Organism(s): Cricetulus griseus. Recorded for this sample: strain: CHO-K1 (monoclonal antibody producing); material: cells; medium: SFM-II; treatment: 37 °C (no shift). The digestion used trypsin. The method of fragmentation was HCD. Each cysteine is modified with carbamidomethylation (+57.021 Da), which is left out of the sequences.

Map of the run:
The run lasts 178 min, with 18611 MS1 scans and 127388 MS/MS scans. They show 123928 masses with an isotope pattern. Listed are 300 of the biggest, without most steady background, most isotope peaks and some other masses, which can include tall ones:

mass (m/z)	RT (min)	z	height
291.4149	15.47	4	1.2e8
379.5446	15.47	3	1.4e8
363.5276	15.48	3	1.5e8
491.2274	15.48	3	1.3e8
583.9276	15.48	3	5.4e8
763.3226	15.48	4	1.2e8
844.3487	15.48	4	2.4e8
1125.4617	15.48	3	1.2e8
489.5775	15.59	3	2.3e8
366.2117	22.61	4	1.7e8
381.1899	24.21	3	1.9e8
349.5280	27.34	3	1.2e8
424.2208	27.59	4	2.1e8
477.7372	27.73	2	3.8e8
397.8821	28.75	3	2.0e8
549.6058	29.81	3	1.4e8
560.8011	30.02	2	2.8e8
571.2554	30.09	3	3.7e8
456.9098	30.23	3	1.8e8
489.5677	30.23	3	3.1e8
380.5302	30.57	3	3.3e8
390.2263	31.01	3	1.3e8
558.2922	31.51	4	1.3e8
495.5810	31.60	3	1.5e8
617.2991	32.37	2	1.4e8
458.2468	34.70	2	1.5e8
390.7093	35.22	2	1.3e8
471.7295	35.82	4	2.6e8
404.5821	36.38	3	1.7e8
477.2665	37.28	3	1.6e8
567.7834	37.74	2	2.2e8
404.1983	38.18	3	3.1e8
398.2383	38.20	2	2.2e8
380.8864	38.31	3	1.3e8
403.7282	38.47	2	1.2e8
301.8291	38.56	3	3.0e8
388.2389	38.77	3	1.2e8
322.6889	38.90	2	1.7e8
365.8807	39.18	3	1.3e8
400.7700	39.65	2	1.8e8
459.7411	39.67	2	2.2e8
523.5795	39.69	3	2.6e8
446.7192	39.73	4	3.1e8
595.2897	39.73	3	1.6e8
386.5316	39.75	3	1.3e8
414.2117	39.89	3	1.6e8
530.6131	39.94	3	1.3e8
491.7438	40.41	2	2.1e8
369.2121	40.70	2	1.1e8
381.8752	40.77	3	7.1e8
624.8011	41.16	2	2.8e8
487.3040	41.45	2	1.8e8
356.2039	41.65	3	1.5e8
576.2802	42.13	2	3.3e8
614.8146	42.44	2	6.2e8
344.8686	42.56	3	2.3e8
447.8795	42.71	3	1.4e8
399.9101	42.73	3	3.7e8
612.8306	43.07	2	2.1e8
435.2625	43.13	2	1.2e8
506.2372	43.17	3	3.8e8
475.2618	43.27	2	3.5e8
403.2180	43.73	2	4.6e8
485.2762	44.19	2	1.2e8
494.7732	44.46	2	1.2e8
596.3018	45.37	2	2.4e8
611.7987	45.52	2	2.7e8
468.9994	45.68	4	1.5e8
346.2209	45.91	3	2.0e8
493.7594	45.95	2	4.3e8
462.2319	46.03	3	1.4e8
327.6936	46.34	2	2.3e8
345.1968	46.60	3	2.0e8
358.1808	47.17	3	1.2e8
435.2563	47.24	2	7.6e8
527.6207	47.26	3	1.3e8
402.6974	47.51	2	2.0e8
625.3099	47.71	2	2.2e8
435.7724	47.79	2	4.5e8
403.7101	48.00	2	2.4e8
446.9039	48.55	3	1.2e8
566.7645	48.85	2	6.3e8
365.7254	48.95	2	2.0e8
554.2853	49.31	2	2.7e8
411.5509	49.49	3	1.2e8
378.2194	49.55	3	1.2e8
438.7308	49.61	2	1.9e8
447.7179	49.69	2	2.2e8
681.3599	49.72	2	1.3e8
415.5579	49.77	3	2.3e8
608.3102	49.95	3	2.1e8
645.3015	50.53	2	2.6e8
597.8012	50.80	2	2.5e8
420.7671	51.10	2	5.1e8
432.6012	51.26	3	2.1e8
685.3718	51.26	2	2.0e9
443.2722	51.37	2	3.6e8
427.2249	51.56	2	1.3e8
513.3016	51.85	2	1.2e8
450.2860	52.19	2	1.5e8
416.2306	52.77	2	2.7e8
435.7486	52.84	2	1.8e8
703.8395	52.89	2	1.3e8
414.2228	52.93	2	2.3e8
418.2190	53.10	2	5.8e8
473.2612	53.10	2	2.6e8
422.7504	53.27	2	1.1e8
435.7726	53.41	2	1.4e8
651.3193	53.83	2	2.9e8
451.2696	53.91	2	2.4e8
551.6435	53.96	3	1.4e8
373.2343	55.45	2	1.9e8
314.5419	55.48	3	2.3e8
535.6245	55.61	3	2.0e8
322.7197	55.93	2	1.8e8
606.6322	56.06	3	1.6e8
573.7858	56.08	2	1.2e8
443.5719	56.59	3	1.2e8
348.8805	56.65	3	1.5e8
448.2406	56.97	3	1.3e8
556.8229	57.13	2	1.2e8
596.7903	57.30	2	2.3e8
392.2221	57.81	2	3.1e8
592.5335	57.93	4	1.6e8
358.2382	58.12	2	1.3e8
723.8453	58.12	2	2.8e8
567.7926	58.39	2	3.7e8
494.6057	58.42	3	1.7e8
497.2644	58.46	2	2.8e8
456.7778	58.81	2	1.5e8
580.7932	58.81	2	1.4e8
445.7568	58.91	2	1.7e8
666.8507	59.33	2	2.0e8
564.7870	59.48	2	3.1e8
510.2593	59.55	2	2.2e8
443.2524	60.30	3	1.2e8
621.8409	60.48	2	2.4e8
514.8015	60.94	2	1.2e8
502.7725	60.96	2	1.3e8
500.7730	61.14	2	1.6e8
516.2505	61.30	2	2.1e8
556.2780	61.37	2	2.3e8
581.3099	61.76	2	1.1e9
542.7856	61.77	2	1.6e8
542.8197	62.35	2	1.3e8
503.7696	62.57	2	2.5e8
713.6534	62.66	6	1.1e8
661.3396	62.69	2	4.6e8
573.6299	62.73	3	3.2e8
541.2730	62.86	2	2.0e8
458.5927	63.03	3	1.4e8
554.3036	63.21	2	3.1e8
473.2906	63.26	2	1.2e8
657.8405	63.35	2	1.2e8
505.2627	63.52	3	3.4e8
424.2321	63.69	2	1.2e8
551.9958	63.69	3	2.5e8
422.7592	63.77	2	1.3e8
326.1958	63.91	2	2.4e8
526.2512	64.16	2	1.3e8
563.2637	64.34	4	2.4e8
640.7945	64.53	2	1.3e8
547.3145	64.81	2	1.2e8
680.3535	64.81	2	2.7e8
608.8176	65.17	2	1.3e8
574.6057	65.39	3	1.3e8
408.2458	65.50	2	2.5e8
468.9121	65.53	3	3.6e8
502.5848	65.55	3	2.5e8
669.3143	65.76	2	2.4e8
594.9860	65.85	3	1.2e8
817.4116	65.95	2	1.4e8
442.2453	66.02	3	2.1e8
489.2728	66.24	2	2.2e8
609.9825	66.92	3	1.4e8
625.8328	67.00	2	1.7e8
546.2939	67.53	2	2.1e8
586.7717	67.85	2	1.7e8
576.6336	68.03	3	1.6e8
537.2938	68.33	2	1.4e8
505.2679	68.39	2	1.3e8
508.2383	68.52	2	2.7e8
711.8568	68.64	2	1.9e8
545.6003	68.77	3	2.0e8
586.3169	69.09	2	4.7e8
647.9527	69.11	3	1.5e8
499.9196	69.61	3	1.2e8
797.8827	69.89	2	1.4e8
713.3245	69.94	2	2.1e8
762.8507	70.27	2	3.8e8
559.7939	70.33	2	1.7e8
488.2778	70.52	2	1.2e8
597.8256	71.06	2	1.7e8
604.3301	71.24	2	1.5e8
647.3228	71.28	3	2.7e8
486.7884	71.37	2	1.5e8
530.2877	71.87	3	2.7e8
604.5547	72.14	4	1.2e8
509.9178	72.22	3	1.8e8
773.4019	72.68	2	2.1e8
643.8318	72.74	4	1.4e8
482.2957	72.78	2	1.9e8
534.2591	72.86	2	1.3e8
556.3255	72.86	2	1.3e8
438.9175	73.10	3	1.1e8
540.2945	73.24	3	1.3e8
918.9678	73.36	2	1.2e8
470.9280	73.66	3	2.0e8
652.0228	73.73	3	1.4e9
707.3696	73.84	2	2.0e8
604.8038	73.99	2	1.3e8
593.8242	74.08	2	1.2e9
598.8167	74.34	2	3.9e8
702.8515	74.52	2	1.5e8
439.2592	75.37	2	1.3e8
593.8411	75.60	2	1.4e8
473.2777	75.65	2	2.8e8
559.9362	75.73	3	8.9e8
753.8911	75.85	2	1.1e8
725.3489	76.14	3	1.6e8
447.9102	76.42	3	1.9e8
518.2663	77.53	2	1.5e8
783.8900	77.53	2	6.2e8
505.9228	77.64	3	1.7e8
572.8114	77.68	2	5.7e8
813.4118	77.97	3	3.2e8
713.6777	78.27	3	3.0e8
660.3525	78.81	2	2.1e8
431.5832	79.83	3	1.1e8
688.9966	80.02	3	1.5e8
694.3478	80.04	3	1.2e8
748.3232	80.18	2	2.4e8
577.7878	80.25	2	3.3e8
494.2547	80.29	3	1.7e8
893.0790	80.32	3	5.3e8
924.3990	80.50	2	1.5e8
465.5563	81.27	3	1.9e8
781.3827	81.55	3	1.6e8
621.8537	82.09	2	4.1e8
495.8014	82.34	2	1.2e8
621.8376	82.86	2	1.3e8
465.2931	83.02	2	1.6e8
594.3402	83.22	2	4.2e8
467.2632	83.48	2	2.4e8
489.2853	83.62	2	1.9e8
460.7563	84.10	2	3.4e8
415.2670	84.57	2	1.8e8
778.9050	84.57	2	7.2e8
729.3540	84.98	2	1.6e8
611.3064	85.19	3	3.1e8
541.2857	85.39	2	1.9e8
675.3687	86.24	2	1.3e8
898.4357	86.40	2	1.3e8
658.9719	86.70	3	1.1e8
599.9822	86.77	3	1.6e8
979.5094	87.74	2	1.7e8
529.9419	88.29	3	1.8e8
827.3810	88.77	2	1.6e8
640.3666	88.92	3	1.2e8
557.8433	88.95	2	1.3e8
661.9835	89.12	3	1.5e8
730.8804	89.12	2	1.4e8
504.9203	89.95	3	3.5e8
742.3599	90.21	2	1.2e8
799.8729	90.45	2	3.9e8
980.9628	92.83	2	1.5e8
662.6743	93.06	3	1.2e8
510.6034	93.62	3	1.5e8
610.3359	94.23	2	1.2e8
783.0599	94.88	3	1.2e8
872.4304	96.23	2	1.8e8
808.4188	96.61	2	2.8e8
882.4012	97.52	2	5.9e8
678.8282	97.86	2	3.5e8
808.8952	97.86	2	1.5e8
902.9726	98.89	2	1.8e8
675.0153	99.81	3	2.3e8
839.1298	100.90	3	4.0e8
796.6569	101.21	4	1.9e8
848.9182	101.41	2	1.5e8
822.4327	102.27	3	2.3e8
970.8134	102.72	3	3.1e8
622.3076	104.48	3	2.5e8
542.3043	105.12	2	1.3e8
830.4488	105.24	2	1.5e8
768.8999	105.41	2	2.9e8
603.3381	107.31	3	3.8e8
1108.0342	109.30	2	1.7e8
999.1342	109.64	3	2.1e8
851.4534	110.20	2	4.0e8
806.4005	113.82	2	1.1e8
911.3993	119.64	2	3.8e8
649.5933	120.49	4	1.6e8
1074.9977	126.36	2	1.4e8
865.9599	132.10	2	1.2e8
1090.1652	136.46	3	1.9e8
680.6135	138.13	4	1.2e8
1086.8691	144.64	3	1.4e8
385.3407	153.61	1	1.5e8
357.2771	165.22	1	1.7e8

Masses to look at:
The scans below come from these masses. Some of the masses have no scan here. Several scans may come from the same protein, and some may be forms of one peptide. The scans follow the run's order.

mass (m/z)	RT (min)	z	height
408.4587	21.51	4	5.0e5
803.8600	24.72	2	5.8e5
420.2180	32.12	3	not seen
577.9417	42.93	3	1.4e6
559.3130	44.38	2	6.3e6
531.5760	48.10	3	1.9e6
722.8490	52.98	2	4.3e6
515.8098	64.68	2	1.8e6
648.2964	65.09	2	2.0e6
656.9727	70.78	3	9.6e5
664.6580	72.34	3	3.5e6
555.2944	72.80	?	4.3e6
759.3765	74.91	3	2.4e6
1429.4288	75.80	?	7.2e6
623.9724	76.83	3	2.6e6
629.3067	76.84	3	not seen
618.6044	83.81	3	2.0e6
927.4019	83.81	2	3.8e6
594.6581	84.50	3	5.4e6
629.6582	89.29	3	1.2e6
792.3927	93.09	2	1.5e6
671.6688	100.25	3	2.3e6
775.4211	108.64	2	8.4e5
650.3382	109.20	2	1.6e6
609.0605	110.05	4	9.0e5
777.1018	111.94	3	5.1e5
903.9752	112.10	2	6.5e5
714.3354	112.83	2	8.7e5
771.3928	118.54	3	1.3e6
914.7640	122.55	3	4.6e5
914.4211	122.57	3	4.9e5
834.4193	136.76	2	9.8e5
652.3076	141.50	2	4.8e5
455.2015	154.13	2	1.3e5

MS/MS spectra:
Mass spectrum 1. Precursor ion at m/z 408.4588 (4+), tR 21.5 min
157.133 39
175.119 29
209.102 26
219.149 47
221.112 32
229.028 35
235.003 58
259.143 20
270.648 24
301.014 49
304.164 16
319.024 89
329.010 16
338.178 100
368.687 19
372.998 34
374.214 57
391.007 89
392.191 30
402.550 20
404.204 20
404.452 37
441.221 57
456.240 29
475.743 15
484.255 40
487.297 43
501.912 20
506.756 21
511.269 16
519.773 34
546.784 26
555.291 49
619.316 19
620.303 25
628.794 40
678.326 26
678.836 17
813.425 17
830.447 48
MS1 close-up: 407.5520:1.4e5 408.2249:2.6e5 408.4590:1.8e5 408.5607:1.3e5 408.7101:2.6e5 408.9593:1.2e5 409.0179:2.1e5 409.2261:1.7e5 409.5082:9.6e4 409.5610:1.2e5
Peaks accounted for:
m/z 175.119: y1
m/z 221.112: y3++
m/z 259.143: b2-NH3
m/z 270.648: y4++
m/z 304.164: y2
m/z 338.178: y8+++
m/z 392.191: y6++
m/z 404.204: precursor-NH3++++
m/z 404.452: precursor-NH3++++ iso1
m/z 441.221: y3
m/z 456.240: y7++
m/z 506.756: y8++
m/z 619.316: b5
m/z 628.794: y10++
m/z 678.326: y11++
m/z 830.447: b7-H2O
ID: KFVEDTKNEVHER (near certain, 99%)

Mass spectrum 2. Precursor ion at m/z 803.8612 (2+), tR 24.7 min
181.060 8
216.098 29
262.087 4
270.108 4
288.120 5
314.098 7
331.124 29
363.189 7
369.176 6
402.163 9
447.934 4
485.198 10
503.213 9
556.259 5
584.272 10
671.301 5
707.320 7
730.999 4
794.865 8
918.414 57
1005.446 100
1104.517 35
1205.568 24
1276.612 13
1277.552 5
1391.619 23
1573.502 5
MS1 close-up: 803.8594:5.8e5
Peaks accounted for:
m/z 216.098: b2
m/z 270.108: internal-DAT-H2O
m/z 288.120: internal-DAT
m/z 314.098: b3-NH3
m/z 331.124: b3
m/z 363.189: y3
m/z 402.163: b4
m/z 485.198: b5-H2O
m/z 503.213: b5
m/z 584.272: b6-H2O
m/z 671.301: b7-H2O
m/z 707.320: y6
m/z 794.865: precursor-H2O++
m/z 918.414: y8
m/z 1005.446: y9
m/z 1104.517: y10
m/z 1205.568: y11
m/z 1276.612: y12
m/z 1391.619: y13
ID: SQDATVSPNSEQSEK (near certain, 99%)

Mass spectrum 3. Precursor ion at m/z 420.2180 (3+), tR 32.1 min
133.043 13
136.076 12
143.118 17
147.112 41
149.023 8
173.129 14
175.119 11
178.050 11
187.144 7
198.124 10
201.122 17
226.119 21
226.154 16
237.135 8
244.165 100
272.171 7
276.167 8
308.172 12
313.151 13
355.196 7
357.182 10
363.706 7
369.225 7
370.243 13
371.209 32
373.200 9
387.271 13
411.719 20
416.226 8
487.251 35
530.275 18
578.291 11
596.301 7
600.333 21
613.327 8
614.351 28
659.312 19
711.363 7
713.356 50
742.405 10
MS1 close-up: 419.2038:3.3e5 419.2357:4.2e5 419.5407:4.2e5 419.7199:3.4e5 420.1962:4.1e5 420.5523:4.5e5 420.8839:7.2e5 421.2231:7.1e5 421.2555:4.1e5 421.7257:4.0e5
Peaks accounted for:
m/z 133.043: immonium C(cam)
m/z 147.112: y1
m/z 226.154: y2-H2O
m/z 244.165: y2
m/z 355.196: y3-H2O
m/z 370.243: b4
m/z 487.251: y4
m/z 530.275: b5
m/z 600.333: y5
m/z 659.312: b6
m/z 711.363: y6-H2O
ID: KIGACELNEPK (near certain, 99%)

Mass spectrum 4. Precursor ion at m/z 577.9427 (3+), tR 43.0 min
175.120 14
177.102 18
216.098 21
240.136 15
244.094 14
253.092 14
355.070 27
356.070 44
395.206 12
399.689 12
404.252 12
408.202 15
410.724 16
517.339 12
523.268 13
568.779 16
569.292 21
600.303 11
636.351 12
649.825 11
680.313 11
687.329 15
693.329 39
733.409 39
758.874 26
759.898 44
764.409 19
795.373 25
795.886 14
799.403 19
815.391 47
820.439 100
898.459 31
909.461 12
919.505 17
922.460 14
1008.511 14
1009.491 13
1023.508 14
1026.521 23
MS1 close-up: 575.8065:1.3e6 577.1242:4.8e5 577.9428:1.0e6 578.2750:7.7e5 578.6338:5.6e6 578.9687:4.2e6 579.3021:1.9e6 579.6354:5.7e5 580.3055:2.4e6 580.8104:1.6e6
Peaks accounted for:
m/z 693.329: y13++
m/z 795.373: y15++
m/z 922.460: y8
m/z 1023.508: y9
ID: AAGFSSSTTSTSWEGKK (very likely, 90%)
Probably co-isolated: SQDKLDQVSSEIKEK [z=3] - b2 216.098, y3 404.252, b6 687.329, y6 733.409, b7 815.391, y7 820.439, y8 919.505

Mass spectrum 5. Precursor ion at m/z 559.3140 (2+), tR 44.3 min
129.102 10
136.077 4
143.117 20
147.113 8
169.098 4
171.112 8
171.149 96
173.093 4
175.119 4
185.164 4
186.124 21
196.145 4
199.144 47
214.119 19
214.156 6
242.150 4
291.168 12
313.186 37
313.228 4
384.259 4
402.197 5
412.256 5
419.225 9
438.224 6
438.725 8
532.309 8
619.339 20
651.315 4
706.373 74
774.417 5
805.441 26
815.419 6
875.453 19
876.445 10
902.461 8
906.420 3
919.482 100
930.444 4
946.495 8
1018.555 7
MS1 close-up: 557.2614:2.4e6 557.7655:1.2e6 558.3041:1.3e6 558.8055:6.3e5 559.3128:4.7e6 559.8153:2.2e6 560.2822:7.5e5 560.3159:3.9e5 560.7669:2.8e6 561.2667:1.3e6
Peaks accounted for:
m/z 129.102: y1-H2O
m/z 147.113: y1
m/z 171.149: a2
m/z 186.124: internal-VN-CO
m/z 199.144: b2
m/z 214.119: internal-VN
m/z 214.156: internal-LQ-CO
m/z 242.150: internal-LQ
m/z 291.168: y3
m/z 313.186: b3
m/z 384.259: a4
m/z 402.197: y4-NH3
m/z 412.256: b4
m/z 419.225: y4
m/z 532.309: y5
m/z 619.339: y6
m/z 706.373: y7
m/z 805.441: y8
m/z 902.461: y9-NH3
m/z 919.482: y9
m/z 1018.555: y10
ID: VVNVSSLQGSK (near certain, 99%)

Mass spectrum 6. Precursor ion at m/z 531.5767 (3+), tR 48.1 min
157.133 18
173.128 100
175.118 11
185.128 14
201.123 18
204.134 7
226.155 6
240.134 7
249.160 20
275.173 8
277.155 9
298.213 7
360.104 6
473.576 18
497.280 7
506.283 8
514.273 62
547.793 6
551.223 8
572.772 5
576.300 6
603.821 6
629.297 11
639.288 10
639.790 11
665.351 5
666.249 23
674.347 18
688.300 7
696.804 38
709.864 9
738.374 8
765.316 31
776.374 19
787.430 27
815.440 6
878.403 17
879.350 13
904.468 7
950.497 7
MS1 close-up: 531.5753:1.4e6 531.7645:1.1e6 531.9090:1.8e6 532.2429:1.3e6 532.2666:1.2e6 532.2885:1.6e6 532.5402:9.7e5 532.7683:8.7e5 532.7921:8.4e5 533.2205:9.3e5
Peaks accounted for:
m/z 173.128: a2
m/z 175.118: y1
m/z 201.123: b2
m/z 360.104: internal-DDE
m/z 514.273: y4
m/z 572.772: y9-H2O++
m/z 629.297: y5
m/z 639.288: y10++
m/z 639.790: y10++ iso1
m/z 688.300: y11-NH3++
m/z 696.804: y11++
m/z 776.374: y6
m/z 904.468: y7
ID: SLDDEEKFDPNQR (near certain, 99%)
Probably co-isolated: ALIVDESCR [z=2] - b2 185.128, b3 298.213, y4 551.223, y5 666.249, y6 765.316, y7 878.403

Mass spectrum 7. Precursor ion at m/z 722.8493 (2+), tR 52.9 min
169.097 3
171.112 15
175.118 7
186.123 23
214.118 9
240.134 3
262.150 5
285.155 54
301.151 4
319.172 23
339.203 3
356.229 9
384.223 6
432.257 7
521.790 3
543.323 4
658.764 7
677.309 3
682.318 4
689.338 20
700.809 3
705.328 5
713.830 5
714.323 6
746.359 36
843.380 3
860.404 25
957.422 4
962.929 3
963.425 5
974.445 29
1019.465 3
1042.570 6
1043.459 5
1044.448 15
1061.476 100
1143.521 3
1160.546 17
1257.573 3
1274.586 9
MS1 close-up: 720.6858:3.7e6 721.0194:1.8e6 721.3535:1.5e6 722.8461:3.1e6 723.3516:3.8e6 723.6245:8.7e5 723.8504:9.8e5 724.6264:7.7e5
Peaks accounted for:
m/z 171.112: b2
m/z 175.118: y1
m/z 186.123: internal-NV-CO
m/z 214.118: internal-NV
m/z 262.150: y2
m/z 285.155: b3
m/z 301.151: internal-NVS
m/z 319.172: y3
m/z 356.229: a4
m/z 384.223: b4
m/z 432.257: y4
m/z 682.318: b7-NH3
m/z 689.338: y6
m/z 746.359: y7
m/z 843.380: y8-NH3
m/z 860.404: y8
m/z 957.422: y9-NH3
m/z 974.445: y9
m/z 1043.459: y10-H2O
m/z 1044.448: y10-NH3
m/z 1061.476: y10
m/z 1143.521: y11-NH3
m/z 1160.546: y11
m/z 1274.586: y12
ID: GINVSNNGPCLGSR (near certain, 99%)

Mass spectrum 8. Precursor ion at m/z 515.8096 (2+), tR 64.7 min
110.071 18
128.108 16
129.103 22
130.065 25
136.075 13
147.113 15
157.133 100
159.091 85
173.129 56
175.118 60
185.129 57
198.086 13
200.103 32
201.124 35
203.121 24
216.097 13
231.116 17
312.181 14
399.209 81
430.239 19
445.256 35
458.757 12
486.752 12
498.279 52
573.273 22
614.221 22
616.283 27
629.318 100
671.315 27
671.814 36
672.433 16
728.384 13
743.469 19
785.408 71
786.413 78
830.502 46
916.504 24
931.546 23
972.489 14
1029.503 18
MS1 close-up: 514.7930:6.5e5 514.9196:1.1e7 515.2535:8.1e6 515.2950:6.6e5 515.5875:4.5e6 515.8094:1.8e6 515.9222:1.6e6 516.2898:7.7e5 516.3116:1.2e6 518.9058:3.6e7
Peaks accounted for:
m/z 129.103: y1-H2O
m/z 147.113: y1
m/z 173.129: a2
m/z 201.124: b2
m/z 672.433: y6
m/z 743.469: y7
m/z 830.502: y8
m/z 931.546: y9
ID: VTSAALELVK (near certain, 99%)

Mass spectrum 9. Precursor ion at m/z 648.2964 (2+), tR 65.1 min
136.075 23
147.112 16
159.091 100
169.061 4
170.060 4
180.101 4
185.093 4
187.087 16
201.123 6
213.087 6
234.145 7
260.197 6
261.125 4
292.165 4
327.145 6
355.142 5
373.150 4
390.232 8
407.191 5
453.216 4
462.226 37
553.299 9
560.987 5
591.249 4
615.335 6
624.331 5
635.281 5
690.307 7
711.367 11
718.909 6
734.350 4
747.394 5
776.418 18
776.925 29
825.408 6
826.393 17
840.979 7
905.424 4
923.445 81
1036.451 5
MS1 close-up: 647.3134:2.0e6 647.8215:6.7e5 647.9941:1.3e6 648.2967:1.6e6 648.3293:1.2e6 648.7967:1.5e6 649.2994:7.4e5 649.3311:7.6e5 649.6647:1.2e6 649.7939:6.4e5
Peaks accounted for:
m/z 136.075: immonium Y
m/z 147.112: y1
m/z 159.091: immonium W
m/z 169.061: b2-H2O
m/z 185.093: internal-PD-CO
m/z 213.087: internal-PD
m/z 234.145: y2
m/z 355.142: b3-H2O
m/z 373.150: b3
m/z 390.232: y4
m/z 407.191: internal-YGVS
m/z 453.216: y9-H2O++
m/z 462.226: y9++
m/z 553.299: y5
m/z 624.331: y6
m/z 711.367: y7
m/z 826.393: y8
m/z 923.445: y9
ID: EGWPDSAYGVSK (near certain, 99%)

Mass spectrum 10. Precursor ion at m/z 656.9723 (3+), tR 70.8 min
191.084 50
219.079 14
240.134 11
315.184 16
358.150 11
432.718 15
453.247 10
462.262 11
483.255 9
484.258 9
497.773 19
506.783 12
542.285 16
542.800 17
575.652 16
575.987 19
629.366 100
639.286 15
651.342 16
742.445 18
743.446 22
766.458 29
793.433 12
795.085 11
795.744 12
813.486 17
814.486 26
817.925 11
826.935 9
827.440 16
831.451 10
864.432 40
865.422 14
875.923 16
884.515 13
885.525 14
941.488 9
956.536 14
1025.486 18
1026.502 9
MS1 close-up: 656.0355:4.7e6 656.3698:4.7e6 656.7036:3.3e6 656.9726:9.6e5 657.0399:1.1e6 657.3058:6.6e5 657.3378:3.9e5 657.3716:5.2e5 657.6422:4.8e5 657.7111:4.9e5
Peaks accounted for:
m/z 191.084: a2
m/z 219.079: b2
m/z 432.718: y7++
m/z 766.458: y7-H3PO4
m/z 826.935: y17-H3PO4++
m/z 827.440: y17-H3PO4++ iso1
m/z 864.432: y7
m/z 875.923: y17++
ID: SMGTGDSAGLEVPSS(+79.97)PLRK (toss-up, 50%); or SMGTGDSAGLEVPS(+79.97)SPLRK (long shot, 5%); or something unlisted (toss-up, 45%)
Localization is not certain.

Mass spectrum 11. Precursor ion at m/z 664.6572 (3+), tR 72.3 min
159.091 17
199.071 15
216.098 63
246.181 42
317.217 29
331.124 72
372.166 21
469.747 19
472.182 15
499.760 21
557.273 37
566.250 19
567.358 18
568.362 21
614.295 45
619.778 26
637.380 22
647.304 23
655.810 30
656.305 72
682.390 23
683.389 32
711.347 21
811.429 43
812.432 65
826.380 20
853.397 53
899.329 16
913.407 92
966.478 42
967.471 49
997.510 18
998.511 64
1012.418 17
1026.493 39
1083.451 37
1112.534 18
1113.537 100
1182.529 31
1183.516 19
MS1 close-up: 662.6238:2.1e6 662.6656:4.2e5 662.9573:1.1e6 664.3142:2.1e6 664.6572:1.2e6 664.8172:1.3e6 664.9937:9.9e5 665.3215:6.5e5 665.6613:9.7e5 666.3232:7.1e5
Peaks accounted for:
m/z 246.181: y2
m/z 711.347: y6
m/z 826.380: y7
m/z 853.397: b8
m/z 913.407: y8
m/z 966.478: b9
m/z 1026.493: y9
ID: GAMITHQNIISDCSAFVK (very likely, 90%)

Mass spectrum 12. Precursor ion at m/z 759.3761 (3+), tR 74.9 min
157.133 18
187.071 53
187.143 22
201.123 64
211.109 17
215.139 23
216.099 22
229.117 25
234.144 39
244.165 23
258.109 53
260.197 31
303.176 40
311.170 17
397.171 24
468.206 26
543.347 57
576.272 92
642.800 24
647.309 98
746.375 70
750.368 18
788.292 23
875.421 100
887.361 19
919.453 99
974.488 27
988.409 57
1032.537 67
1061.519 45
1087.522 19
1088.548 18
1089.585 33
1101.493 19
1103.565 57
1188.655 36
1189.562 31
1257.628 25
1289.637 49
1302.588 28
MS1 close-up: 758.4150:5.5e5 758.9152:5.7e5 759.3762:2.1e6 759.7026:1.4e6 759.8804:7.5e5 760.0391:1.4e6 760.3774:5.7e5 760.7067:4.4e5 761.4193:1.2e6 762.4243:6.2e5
Peaks accounted for:
m/z 157.133: a2
m/z 303.176: y3
m/z 576.272: y6
m/z 642.800: b12-H2O++
m/z 647.309: y7
m/z 746.375: y8
m/z 875.421: y9
m/z 974.488: y10
m/z 1061.519: y11
m/z 1087.522: b10
ID: ALKAPCDLSMQSVEVAGTDGAR (very likely, 90%)

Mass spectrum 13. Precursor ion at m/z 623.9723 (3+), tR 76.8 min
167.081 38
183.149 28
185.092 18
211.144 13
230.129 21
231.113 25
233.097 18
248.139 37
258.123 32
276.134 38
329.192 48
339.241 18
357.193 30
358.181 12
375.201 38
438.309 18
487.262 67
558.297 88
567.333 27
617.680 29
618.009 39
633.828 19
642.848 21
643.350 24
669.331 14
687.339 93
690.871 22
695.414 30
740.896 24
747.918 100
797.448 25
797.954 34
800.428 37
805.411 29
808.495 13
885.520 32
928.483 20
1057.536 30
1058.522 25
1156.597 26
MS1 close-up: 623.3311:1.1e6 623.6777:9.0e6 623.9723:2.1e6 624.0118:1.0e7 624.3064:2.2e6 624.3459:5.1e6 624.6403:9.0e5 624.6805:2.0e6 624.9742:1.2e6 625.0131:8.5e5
Peaks accounted for:
m/z 233.097: a2
m/z 633.828: y11++
m/z 740.896: y13++
m/z 805.411: y14++
m/z 885.520: y8
ID: EMETLEDHPVFNPAIK (very likely, 90%)
Probably co-isolated: QFVPIKVEQIEAGTPGR [z=3] - b2 276.134, y3 329.192, b3 375.201, y5 487.262, y6 558.297, y7 687.339, y8 800.428, y9 928.483, y11 1156.597

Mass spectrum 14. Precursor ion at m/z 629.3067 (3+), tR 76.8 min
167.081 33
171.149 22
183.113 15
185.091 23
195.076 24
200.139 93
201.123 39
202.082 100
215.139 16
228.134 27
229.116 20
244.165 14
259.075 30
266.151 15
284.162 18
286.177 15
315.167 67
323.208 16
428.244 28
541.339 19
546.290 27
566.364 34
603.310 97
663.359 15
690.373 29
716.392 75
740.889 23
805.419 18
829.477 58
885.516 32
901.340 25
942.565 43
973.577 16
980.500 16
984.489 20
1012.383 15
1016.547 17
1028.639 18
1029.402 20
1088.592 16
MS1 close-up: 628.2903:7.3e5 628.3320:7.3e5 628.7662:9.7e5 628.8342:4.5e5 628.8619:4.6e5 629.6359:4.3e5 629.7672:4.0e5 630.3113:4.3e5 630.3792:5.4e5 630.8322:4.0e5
Against scan 13, this peptide measures about 16.00 Da heavier. The peaks in common include that scan's y8, y13++ and y14++.
Peaks accounted for:
m/z 259.075: b2-H2O
m/z 690.373: y12++
m/z 740.889: y13++
m/z 805.419: y14++
m/z 885.516: y8
ID: EM(+15.99)ETLEDHPVFNPAIK (very likely, 90%)
Probably co-isolated: SNILLLGPTGSGK [z=2] - b2 202.082, b3 315.167, y6 546.290, y7 603.310, y8 716.392, y9 829.477, y10 942.565

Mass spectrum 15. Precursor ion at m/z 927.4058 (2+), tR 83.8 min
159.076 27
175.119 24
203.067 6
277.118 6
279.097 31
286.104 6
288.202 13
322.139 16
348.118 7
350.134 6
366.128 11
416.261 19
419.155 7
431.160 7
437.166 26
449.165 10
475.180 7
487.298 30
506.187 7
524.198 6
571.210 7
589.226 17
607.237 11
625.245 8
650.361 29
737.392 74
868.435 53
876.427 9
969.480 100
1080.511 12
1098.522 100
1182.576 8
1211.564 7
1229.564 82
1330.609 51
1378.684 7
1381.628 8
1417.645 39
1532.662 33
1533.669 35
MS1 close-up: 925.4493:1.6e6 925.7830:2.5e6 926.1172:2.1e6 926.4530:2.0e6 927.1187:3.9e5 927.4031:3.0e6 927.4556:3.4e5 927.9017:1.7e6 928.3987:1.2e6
Peaks accounted for:
m/z 159.076: b2
m/z 175.119: y1
m/z 203.067: internal-DS
m/z 279.097: internal-YD
m/z 288.202: y2
m/z 322.139: b3
m/z 348.118: internal-YDS-H2O
m/z 350.134: internal-AYD
m/z 366.128: internal-YDS
m/z 416.261: y3
m/z 419.155: b4-H2O
m/z 437.166: b4
m/z 487.298: y4
m/z 506.187: b5-H2O
m/z 524.198: b5
m/z 607.237: b6-H2O
m/z 625.245: b6
m/z 650.361: y5
m/z 737.392: y6
m/z 868.435: y7
m/z 969.480: y8
m/z 1080.511: y9-H2O
m/z 1098.522: y9
m/z 1229.564: y10
m/z 1330.609: y11
m/z 1417.645: y12
m/z 1532.662: y13
m/z 1533.669: y13 iso1
ID: SAYDSTMETMSYAQIR (near certain, 99%)

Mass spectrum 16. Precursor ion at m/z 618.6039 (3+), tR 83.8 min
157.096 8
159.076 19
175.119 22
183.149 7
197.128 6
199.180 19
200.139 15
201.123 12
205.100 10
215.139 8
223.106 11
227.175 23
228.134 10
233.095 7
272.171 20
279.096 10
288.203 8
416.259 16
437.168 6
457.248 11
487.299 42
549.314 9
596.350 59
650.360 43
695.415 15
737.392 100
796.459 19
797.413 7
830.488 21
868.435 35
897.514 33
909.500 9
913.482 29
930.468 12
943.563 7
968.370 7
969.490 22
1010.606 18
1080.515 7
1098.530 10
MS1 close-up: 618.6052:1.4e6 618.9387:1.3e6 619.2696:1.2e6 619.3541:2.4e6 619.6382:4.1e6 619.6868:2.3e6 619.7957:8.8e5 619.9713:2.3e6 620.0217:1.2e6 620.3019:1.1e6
Same neutral mass as scan 15, in a different charge state and at about the same time. Shared peaks include that scan's y2, y3, y4, y5, y6, y7, y8 and y9.
Peaks accounted for:
m/z 159.076: b2
m/z 175.119: y1
m/z 205.100: internal-TM-CO
m/z 233.095: internal-TM
m/z 279.096: internal-YD
m/z 288.203: y2
m/z 416.259: y3
m/z 437.168: b4
m/z 487.299: y4
m/z 650.360: y5
m/z 737.392: y6
m/z 868.435: y7
m/z 968.370: b9-H2O
m/z 969.490: y8
m/z 1080.515: y9-H2O
m/z 1098.530: y9
ID: SAYDSTMETMSYAQIR (near certain, 99%)
Probably co-isolated: ILITTVPPNLR [z=2] - b2 227.175, y5 596.350, y6 695.415, y8 897.514, y9 1010.606

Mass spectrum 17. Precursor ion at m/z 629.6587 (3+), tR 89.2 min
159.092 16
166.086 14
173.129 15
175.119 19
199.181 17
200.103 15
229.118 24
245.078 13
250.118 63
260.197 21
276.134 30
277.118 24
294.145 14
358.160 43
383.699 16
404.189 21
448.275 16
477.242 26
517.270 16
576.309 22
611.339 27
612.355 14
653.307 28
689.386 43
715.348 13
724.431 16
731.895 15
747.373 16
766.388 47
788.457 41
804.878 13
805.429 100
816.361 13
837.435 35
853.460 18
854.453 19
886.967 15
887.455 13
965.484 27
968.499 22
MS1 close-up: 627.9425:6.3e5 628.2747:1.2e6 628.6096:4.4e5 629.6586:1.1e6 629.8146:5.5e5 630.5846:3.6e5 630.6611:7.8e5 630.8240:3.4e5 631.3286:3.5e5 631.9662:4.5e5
Peaks accounted for:
m/z 250.118: a2
m/z 260.197: y2
m/z 358.160: internal-IDE
m/z 448.275: y4
m/z 611.339: y5
m/z 724.431: y6
m/z 731.895: y12++
m/z 805.429: y13++
m/z 853.460: y7
m/z 886.967: y14++
m/z 968.499: y8
ID: NYFRPQIDELYSTIK (near certain, 99%)

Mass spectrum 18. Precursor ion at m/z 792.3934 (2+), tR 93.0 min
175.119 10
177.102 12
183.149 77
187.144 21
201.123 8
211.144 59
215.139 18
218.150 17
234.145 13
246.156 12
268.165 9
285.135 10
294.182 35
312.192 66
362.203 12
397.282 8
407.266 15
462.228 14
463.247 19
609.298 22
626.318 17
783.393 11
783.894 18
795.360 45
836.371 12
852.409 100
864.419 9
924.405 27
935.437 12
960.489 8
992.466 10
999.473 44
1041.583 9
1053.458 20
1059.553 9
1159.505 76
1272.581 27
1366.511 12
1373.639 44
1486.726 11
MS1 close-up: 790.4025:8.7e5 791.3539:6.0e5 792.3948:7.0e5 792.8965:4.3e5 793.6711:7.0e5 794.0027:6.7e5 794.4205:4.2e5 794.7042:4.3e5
Peaks accounted for:
m/z 183.149: a2
m/z 187.144: internal-LT-CO
m/z 211.144: b2
m/z 215.139: internal-LT
m/z 234.145: y2
m/z 294.182: b3-H2O
m/z 312.192: b3
m/z 362.203: y4
m/z 407.266: b4-H2O
m/z 463.247: y5
m/z 626.318: y6
m/z 783.393: precursor-H2O++
m/z 783.894: precursor-H2O++ iso1
m/z 852.409: y8
m/z 999.473: y9
m/z 1159.505: y10
m/z 1272.581: y11
m/z 1373.639: y12
m/z 1486.726: y13
ID: PLTICFPEYTGASK (near certain, 99%)

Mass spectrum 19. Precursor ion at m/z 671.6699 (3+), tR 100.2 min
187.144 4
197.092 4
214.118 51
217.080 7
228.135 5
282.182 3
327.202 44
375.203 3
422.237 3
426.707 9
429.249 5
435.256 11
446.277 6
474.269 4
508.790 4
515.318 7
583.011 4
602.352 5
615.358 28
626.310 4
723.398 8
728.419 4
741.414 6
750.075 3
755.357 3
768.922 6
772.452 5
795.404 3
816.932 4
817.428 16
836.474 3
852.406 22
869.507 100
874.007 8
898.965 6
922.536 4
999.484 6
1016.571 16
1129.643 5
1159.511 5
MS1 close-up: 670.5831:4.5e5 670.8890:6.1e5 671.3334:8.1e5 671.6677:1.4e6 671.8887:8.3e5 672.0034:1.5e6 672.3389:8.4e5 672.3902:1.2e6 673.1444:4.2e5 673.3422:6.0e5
Compared with scan 18, the neutral mass is about 429.22 Da heavier. The peaks in common include that scan's y6, y8, y9 and y10. Shifted by that mass: scan 18's b3 to 741.414 (b7 here).
Peaks accounted for:
m/z 187.144: a2
m/z 426.707: y8++
m/z 626.310: y6
m/z 723.398: b7-H2O
m/z 741.414: b7
m/z 755.357: y7
m/z 836.474: b8-H2O
m/z 852.406: y8
m/z 999.484: y9
m/z 1159.511: y10
ID: ITQSPLTICFPEYTGASK (very likely, 90%)
Probably co-isolated: VNLFPGLSPSALK [z=2] - b2 214.118, b3 327.202, b4 474.269, y5 515.318, y6 602.352, y8 772.452, y9 869.507, y10 1016.571

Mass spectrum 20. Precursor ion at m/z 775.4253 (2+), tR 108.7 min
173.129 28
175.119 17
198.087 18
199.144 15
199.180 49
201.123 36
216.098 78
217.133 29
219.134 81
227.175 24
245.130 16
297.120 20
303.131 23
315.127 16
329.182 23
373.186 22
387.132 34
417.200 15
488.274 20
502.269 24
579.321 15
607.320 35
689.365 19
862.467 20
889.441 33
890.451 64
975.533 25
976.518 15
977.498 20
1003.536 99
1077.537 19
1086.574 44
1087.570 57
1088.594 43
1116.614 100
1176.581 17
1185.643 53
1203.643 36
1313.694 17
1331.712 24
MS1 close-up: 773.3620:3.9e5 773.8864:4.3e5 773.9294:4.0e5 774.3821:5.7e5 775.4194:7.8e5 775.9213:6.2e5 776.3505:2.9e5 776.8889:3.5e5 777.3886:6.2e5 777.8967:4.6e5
Peaks accounted for:
m/z 198.087: internal-SQ-H2O
m/z 199.180: a2
m/z 201.123: y2-H2O
m/z 216.098: internal-SQ
m/z 219.134: y2
m/z 227.175: b2
m/z 303.131: internal-SQS
m/z 329.182: y3-H2O
m/z 417.200: y4-NH3
m/z 502.269: b8++
m/z 579.321: a5
m/z 607.320: b5
m/z 890.451: b7
m/z 1003.536: b8
m/z 1116.614: b9
m/z 1185.643: b10-H2O
m/z 1203.643: b10
m/z 1313.694: b11-H2O
m/z 1331.712: b11
ID: LLQDHPWLLSQSL (near certain, 99%)

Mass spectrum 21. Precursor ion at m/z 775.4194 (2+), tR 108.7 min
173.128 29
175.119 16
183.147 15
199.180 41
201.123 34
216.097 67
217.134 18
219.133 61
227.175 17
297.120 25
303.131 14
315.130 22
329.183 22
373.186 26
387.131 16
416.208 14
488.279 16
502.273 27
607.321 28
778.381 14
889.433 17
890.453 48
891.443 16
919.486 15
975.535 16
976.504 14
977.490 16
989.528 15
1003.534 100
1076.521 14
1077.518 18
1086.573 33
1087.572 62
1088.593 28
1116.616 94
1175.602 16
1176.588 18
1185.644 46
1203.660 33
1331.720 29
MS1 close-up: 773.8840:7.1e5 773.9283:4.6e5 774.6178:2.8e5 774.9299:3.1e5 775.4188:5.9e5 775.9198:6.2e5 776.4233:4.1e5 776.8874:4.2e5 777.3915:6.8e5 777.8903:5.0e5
Same precursor as scan 20 and at about the same time. Recurring here: scan 20's b5, b7, b8, b8++, b9, b10, b11 and y2.
Peaks accounted for:
m/z 199.180: a2
m/z 201.123: y2-H2O
m/z 216.097: internal-SQ
m/z 219.133: y2
m/z 227.175: b2
m/z 303.131: internal-SQS
m/z 329.183: y3-H2O
m/z 416.208: y4-H2O
m/z 502.273: b8++
m/z 607.321: b5
m/z 890.453: b7
m/z 1003.534: b8
m/z 1116.616: b9
m/z 1185.644: b10-H2O
m/z 1203.660: b10
m/z 1331.720: b11
ID: LLQDHPWLLSQSL (near certain, 99%)

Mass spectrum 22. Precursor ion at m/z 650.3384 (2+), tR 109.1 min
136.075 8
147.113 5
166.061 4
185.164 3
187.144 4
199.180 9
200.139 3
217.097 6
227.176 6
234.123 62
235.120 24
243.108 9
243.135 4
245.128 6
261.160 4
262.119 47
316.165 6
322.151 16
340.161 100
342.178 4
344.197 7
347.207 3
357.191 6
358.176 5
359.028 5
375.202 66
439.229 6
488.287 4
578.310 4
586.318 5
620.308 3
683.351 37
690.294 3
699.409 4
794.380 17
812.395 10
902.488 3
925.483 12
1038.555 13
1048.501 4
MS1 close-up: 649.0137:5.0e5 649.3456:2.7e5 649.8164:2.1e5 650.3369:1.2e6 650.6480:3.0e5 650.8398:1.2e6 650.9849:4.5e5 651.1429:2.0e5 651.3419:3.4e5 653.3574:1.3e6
Peaks accounted for:
m/z 199.180: internal-LI-CO
m/z 227.176: internal-LI
m/z 234.123: a2
m/z 235.120: internal-PH
m/z 243.108: y2
m/z 243.135: internal-IE
m/z 245.128: internal-PF
m/z 261.160: internal-FL
m/z 262.119: b2
m/z 322.151: y3-H2O
m/z 340.161: y3
m/z 342.178: y6++
m/z 344.197: internal-PFV
m/z 347.207: a3
m/z 357.191: b3-H2O
m/z 358.176: b3-NH3
m/z 375.202: b3
m/z 439.229: y4
m/z 488.287: b4
m/z 578.310: internal-PFVPH
m/z 683.351: y6
m/z 794.380: y7-H2O
m/z 812.395: y7
m/z 925.483: y8
m/z 1038.555: y9
ID: NFLIEPFVPHS (near certain, 99%)

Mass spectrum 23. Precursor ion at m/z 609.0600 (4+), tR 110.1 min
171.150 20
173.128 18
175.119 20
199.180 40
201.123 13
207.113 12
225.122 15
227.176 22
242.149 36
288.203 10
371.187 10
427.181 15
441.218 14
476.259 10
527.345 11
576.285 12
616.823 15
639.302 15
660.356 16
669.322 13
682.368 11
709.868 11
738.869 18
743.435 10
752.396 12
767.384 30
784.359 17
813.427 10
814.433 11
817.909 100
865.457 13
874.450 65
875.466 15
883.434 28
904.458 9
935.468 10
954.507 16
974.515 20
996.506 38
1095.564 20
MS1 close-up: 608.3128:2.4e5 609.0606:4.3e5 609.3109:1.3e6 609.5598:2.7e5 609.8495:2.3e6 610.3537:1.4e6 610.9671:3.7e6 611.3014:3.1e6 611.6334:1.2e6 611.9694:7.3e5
Peaks accounted for:
m/z 173.128: internal-SL-CO
m/z 175.119: y1
m/z 199.180: internal-LL-CO
m/z 201.123: internal-SL
m/z 225.122: b2-NH3
m/z 227.176: internal-LL
m/z 242.149: b2
m/z 371.187: b3
m/z 441.218: y3
m/z 616.823: y10++
m/z 669.322: y5
m/z 709.868: y12++
m/z 767.384: y13++
m/z 784.359: y6
m/z 817.909: y14++
m/z 865.457: y15-H2O++
m/z 874.450: y15++
m/z 883.434: y7
m/z 974.515: y17++
m/z 996.506: y8
m/z 1095.564: y9
ID: LQEDSLLTDVSHVIVDEVHER (near certain, 99%)

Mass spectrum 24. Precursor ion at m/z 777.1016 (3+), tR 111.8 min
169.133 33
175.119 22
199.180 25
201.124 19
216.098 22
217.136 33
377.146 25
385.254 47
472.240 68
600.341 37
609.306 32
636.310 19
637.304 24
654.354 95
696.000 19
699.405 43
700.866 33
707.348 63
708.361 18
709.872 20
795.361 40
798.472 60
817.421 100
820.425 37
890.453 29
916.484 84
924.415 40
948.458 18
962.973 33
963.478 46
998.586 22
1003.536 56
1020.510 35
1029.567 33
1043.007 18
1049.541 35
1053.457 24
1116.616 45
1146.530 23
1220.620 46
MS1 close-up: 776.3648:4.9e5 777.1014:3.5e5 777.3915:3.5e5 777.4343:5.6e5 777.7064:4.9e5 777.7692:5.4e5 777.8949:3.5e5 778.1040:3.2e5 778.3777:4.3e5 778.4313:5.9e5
Against scan 20, this peptide measures about 779.45 Da heavier. Shared peaks include that scan's b7, b8 and b9. Shifted by that mass: scan 20's y2 to 998.586 (y9 here).
Peaks accounted for:
m/z 199.180: a2
m/z 472.240: y4
m/z 600.341: y5
m/z 699.405: y6
m/z 700.866: b12-H2O++
m/z 709.872: b12++
m/z 798.472: y7
m/z 890.453: b7
m/z 998.586: y9
m/z 1003.536: b8
m/z 1116.616: b9
ID: LLQDHPWLLSQSLVVKPDQL (very likely, 90%)

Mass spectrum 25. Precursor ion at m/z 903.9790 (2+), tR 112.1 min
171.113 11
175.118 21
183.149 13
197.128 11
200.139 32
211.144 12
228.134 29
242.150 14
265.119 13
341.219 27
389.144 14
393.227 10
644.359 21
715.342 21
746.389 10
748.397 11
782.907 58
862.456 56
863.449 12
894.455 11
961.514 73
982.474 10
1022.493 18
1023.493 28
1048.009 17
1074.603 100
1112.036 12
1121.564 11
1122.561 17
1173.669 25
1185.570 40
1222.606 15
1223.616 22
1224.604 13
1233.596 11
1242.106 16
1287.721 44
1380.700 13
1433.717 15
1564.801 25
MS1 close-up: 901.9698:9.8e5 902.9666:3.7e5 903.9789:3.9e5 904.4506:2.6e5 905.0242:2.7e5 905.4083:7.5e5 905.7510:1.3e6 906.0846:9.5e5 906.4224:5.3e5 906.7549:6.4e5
Peaks accounted for:
m/z 171.113: internal-GL
m/z 175.118: y1
m/z 200.139: internal-LN-CO
m/z 228.134: internal-LN
m/z 242.150: internal-AGI
m/z 265.119: a2
m/z 389.144: b4-H2O
m/z 393.227: y3
m/z 644.359: y12++
m/z 715.342: b7-H2O
m/z 748.397: y7
m/z 862.456: y8
m/z 961.514: y9
m/z 1074.603: y10
m/z 1173.669: y11
m/z 1287.721: y12
ID: EYGGLNVLVNNAGIAFR (near certain, 99%)

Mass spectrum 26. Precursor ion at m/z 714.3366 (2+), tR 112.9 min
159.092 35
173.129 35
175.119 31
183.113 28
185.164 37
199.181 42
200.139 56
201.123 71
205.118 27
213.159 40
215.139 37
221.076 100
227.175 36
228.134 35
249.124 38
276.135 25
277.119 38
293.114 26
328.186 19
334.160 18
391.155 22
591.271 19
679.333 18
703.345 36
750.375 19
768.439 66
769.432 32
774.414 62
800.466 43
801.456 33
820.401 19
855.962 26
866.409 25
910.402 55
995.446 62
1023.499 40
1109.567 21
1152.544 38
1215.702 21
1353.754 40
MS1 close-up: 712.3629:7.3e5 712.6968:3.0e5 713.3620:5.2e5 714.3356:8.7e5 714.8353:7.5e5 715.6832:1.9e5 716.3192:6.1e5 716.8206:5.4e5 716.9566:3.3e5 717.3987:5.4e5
Peaks accounted for:
m/z 221.076: y2
m/z 276.135: b2
m/z 334.160: y3
m/z 391.155: b3
m/z 703.345: b7
m/z 866.409: b8
m/z 995.446: b9
m/z 1152.544: y11
ID: FQDLGAAYEVLSD (near certain, 99%)

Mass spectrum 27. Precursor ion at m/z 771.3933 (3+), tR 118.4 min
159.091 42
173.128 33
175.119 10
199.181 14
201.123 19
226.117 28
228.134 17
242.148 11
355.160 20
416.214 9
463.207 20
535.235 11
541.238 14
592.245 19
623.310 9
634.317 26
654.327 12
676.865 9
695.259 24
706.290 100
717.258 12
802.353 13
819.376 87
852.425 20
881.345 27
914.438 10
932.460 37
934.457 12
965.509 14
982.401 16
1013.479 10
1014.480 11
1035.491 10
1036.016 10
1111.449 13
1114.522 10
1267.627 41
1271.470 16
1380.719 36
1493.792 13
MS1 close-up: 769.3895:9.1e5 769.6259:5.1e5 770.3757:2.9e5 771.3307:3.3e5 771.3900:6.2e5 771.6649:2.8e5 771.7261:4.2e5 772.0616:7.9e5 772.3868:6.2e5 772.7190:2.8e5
Peaks accounted for:
m/z 175.119: y1
m/z 228.134: internal-QV
m/z 416.214: b4
m/z 463.207: y4
m/z 592.245: y5
m/z 634.317: b11++
m/z 706.290: y6
m/z 802.353: y7-NH3
m/z 819.376: y7
m/z 932.460: y8
m/z 1267.627: b11
m/z 1380.719: b12
m/z 1493.792: b13
ID: STQVPHFLLEDLLLNECGAR (very likely, 90%)
Probably co-isolated: SLPQEWLWCETWCDDASK [z=3] - b2 201.123, y5 535.235, y6 695.259, y7 881.345, y10 1271.470

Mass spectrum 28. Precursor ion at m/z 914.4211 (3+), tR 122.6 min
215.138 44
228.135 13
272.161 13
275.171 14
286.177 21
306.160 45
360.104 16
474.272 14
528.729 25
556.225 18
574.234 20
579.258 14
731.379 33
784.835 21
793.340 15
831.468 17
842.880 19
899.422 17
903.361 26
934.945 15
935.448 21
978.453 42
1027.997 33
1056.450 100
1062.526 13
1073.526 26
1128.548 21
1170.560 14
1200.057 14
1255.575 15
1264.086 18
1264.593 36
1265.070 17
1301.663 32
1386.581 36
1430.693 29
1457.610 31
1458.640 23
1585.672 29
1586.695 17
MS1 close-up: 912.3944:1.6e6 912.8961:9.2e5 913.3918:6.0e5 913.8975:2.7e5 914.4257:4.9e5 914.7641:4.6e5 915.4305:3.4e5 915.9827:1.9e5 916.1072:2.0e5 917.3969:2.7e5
Peaks accounted for:
m/z 215.138: b2
m/z 228.135: internal-VQ
m/z 272.161: internal-SAL
m/z 306.160: y2
m/z 360.104: internal-EDD
m/z 528.729: y9++
m/z 556.225: b5-H2O
m/z 574.234: b5
m/z 579.258: y5
m/z 784.835: y14-NH3++
m/z 793.340: y14++
m/z 842.880: y15++
m/z 899.422: y16++
m/z 934.945: y17++
m/z 935.448: y17++ iso1
m/z 978.453: y18++
m/z 1027.997: y19++
m/z 1056.450: y9
m/z 1073.526: b20-NH3++
m/z 1255.575: y23-NH3++
m/z 1264.086: y23++
m/z 1264.593: y23++ iso1
m/z 1386.581: y12
m/z 1457.610: y13
m/z 1585.672: y14
ID: TIEDDLVSALVQAGCIPENHGTDMR (very likely, 90%)

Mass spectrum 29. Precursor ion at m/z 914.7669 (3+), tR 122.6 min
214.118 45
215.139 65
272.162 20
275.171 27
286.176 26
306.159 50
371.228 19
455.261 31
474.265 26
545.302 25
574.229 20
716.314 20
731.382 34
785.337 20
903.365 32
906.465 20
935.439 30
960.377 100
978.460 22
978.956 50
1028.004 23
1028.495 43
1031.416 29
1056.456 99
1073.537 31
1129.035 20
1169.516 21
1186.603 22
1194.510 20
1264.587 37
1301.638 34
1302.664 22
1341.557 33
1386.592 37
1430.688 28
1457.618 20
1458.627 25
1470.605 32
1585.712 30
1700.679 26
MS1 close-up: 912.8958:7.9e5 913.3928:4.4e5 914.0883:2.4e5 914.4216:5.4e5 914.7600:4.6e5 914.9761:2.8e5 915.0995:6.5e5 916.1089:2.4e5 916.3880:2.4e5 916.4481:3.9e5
Peaks accounted for:
m/z 215.139: b2
m/z 272.162: internal-SAL
m/z 306.159: y2
m/z 371.228: internal-LVSA
m/z 574.229: b5
m/z 716.314: y6
m/z 978.460: y18++
m/z 978.956: y18++ iso1
m/z 1028.004: y19++
m/z 1056.456: y9
m/z 1169.516: y10
m/z 1386.592: y12
m/z 1457.618: y13
m/z 1458.627: y13 iso1
m/z 1585.712: y14
ID: TIEDDLVSALVQAGCIPENHGTDMR with an M+1 precursor (likely, 80%); or TIEDDLVSALVQ(+0.98)AGCIPENHGTDMR (long shot, 10%); or something unlisted (long shot, 10%)
A deamidated peptide is hard to tell from a heavier isotope of the unmodified one.

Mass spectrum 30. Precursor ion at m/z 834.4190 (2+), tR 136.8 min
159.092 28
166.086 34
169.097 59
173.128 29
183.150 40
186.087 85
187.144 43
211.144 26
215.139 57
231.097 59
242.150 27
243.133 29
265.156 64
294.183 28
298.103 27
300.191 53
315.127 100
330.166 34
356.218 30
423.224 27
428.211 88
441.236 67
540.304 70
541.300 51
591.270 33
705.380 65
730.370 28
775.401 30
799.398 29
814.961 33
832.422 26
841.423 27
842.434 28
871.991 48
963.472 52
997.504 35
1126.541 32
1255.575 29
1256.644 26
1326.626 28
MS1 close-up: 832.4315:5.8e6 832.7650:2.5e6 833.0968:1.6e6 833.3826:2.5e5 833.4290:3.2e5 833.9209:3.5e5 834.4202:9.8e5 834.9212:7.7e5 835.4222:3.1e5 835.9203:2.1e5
Peaks accounted for:
m/z 166.086: y1
m/z 186.087: b2
m/z 265.156: y2
m/z 298.103: b3-NH3
m/z 315.127: b3
m/z 330.166: internal-TEV
m/z 356.218: internal-ELI
m/z 428.211: b4
m/z 441.236: internal-PITE
m/z 540.304: internal-PITEV
m/z 541.300: b5
m/z 705.380: y6
m/z 775.401: b7
m/z 832.422: b8
m/z 963.472: b9
m/z 1256.644: b12-H2O
ID: GQELIYAGMPITEVF (near certain, 99%)

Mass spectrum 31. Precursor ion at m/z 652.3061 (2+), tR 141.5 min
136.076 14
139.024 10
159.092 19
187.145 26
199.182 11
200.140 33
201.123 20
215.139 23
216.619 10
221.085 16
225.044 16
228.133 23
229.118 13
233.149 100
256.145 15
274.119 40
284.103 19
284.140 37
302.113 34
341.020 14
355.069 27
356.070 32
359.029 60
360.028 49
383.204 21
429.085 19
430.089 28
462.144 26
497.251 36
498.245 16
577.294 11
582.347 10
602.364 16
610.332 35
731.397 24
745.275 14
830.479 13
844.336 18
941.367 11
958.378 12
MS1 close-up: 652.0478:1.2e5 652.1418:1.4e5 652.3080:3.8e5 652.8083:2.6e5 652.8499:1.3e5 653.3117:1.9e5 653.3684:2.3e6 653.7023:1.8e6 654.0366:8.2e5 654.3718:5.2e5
Peaks accounted for:
m/z 159.092: immonium W
m/z 215.139: y2-H2O
m/z 233.149: y2
m/z 274.119: a2
m/z 284.103: b2-H2O
m/z 302.113: b2
m/z 383.204: internal-PWV
m/z 462.144: b3
m/z 497.251: internal-PWVN
m/z 610.332: internal-PWVNI
m/z 745.275: b5
m/z 844.336: b6
m/z 941.367: b7-NH3
m/z 958.378: b7
ID: DWCPWVNITL (near certain, 99%)

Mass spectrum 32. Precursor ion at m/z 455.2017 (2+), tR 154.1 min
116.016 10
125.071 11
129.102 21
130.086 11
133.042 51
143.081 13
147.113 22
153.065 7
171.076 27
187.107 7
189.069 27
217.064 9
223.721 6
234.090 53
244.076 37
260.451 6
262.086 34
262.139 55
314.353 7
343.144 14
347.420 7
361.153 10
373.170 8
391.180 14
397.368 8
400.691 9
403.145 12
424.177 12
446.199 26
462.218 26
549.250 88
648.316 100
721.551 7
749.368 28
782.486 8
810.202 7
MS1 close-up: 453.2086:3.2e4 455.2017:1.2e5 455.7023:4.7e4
Peaks accounted for:
m/z 129.102: y1-H2O
m/z 130.086: y1-NH3
m/z 133.042: a1
m/z 147.113: y1
m/z 187.107: internal-VS
m/z 234.090: a2
m/z 244.076: b2-H2O
m/z 262.086: b2
m/z 262.139: y2
m/z 343.144: b3-H2O
m/z 361.153: b3
m/z 373.170: y3-H2O
m/z 391.180: y3
m/z 403.145: internal-SAED
m/z 446.199: precursor-H2O++
m/z 462.218: y4
m/z 549.250: y5
m/z 648.316: y6
m/z 749.368: y7
ID: CTVSAEDK (near certain, 99%)

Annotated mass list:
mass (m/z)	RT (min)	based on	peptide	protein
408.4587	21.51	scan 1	KFVEDTKNEVHER	CHO-CR
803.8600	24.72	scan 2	SQDATVSPNSEQSEK	Zc3hc1
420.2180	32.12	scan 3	KIGACELNEPK	DHX29
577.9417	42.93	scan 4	AAGFSSSTTSTSWEGKK	DHX29
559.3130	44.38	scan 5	VVNVSSLQGSK	CHO-CR
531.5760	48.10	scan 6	SLDDEEKFDPNQR	DHX29
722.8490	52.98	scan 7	GINVSNNGPCLGSR	Long-chain-fatty-acid--CoA ligase (G3I8X2)
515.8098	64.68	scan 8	VTSAALELVK	Pltp
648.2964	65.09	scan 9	EGWPDSAYGVSK	CHO-CR
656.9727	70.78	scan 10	SMGTGDSAGLEVPSS(+79.97)PLRK (uncertain)	Zc3hc1, if the peptide is right
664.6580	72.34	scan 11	GAMITHQNIISDCSAFVK	Long-chain-fatty-acid--CoA ligase (G3I8X2)
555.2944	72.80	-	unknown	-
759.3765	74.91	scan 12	ALKAPCDLSMQSVEVAGTDGAR	Long-chain-fatty-acid--CoA ligase (G3I8X2)
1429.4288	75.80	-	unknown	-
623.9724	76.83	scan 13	EMETLEDHPVFNPAIK	DHX29
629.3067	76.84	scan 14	EM(+15.99)ETLEDHPVFNPAIK	DHX29
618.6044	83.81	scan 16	SAYDSTMETMSYAQIR	Acly
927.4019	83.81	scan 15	SAYDSTMETMSYAQIR	Acly
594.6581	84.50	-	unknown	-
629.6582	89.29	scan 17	NYFRPQIDELYSTIK	Long-chain-fatty-acid--CoA ligase (G3I8X2)
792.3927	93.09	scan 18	PLTICFPEYTGASK	GNAI2
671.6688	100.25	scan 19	ITQSPLTICFPEYTGASK	GNAI2
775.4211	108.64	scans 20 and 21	LLQDHPWLLSQSL	Acly
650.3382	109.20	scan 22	NFLIEPFVPHS	Acly
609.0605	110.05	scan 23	LQEDSLLTDVSHVIVDEVHER	DHX29
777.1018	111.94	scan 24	LLQDHPWLLSQSLVVKPDQL	Acly
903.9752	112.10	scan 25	EYGGLNVLVNNAGIAFR	CHO-CR
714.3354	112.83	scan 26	FQDLGAAYEVLSD	DnaJ homolog subfamily B member 11 (G3HYG7)
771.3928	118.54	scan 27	STQVPHFLLEDLLLNECGAR	DHX29
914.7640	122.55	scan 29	TIEDDLVSALVQAGCIPENHGTDMR with an M+1 precursor (uncertain)	Pus1
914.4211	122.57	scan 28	TIEDDLVSALVQAGCIPENHGTDMR	Pus1
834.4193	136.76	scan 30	GQELIYAGMPITEVF	Acly
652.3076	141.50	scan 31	DWCPWVNITL	Zc3hc1
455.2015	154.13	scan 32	CTVSAEDK	GNAI2

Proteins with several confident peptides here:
- Scans 1, 5, 9 and 25: 4 peptides of Carbonyl reductase (NADPH) (CHO-CR, Q9JJN7). These scans cover residues 80-96, 135-145 and 174-198 of its 277 residues.
- Scans 2 and 31: 2 peptides of Nuclear-interacting partner of ALK (Zc3hc1, G3GZ63). These scans cover residues 328-342 and 426-435 of its 501 residues. Scan 10 may belong here too.
- Scans 3, 4, 6, 13, 14, 23 and 27: 6 peptides of ATP-dependent RNA helicase DHX29 (DHX29, A0A061IH80). These scans cover residues 248-260, 300-315, 601-620, 686-706, 1054-1064 and 1186-1202 of its 1405 residues.
- Scans 7, 11, 12 and 17: 4 peptides of Long-chain-fatty-acid--CoA ligase (I79_020004, G3I8X2). These scans cover residues 50-71, 99-112, 285-302 and 709-723 of its 724 residues.
- Scans 15, 16, 20, 21, 22, 24 and 30: 5 peptides of ATP-citrate synthase (Acly, A0A9J7GE25). These scans cover residues 43-62, 104-114, 577-592 and 849-863 of its 1101 residues.
- Scans 18, 19 and 32: 3 peptides of Guanine nucleotide-binding protein G(i) subunit alpha-2 (GNAI2, Q3HR13). These scans cover residues 3-10 and 279-296 of its 355 residues.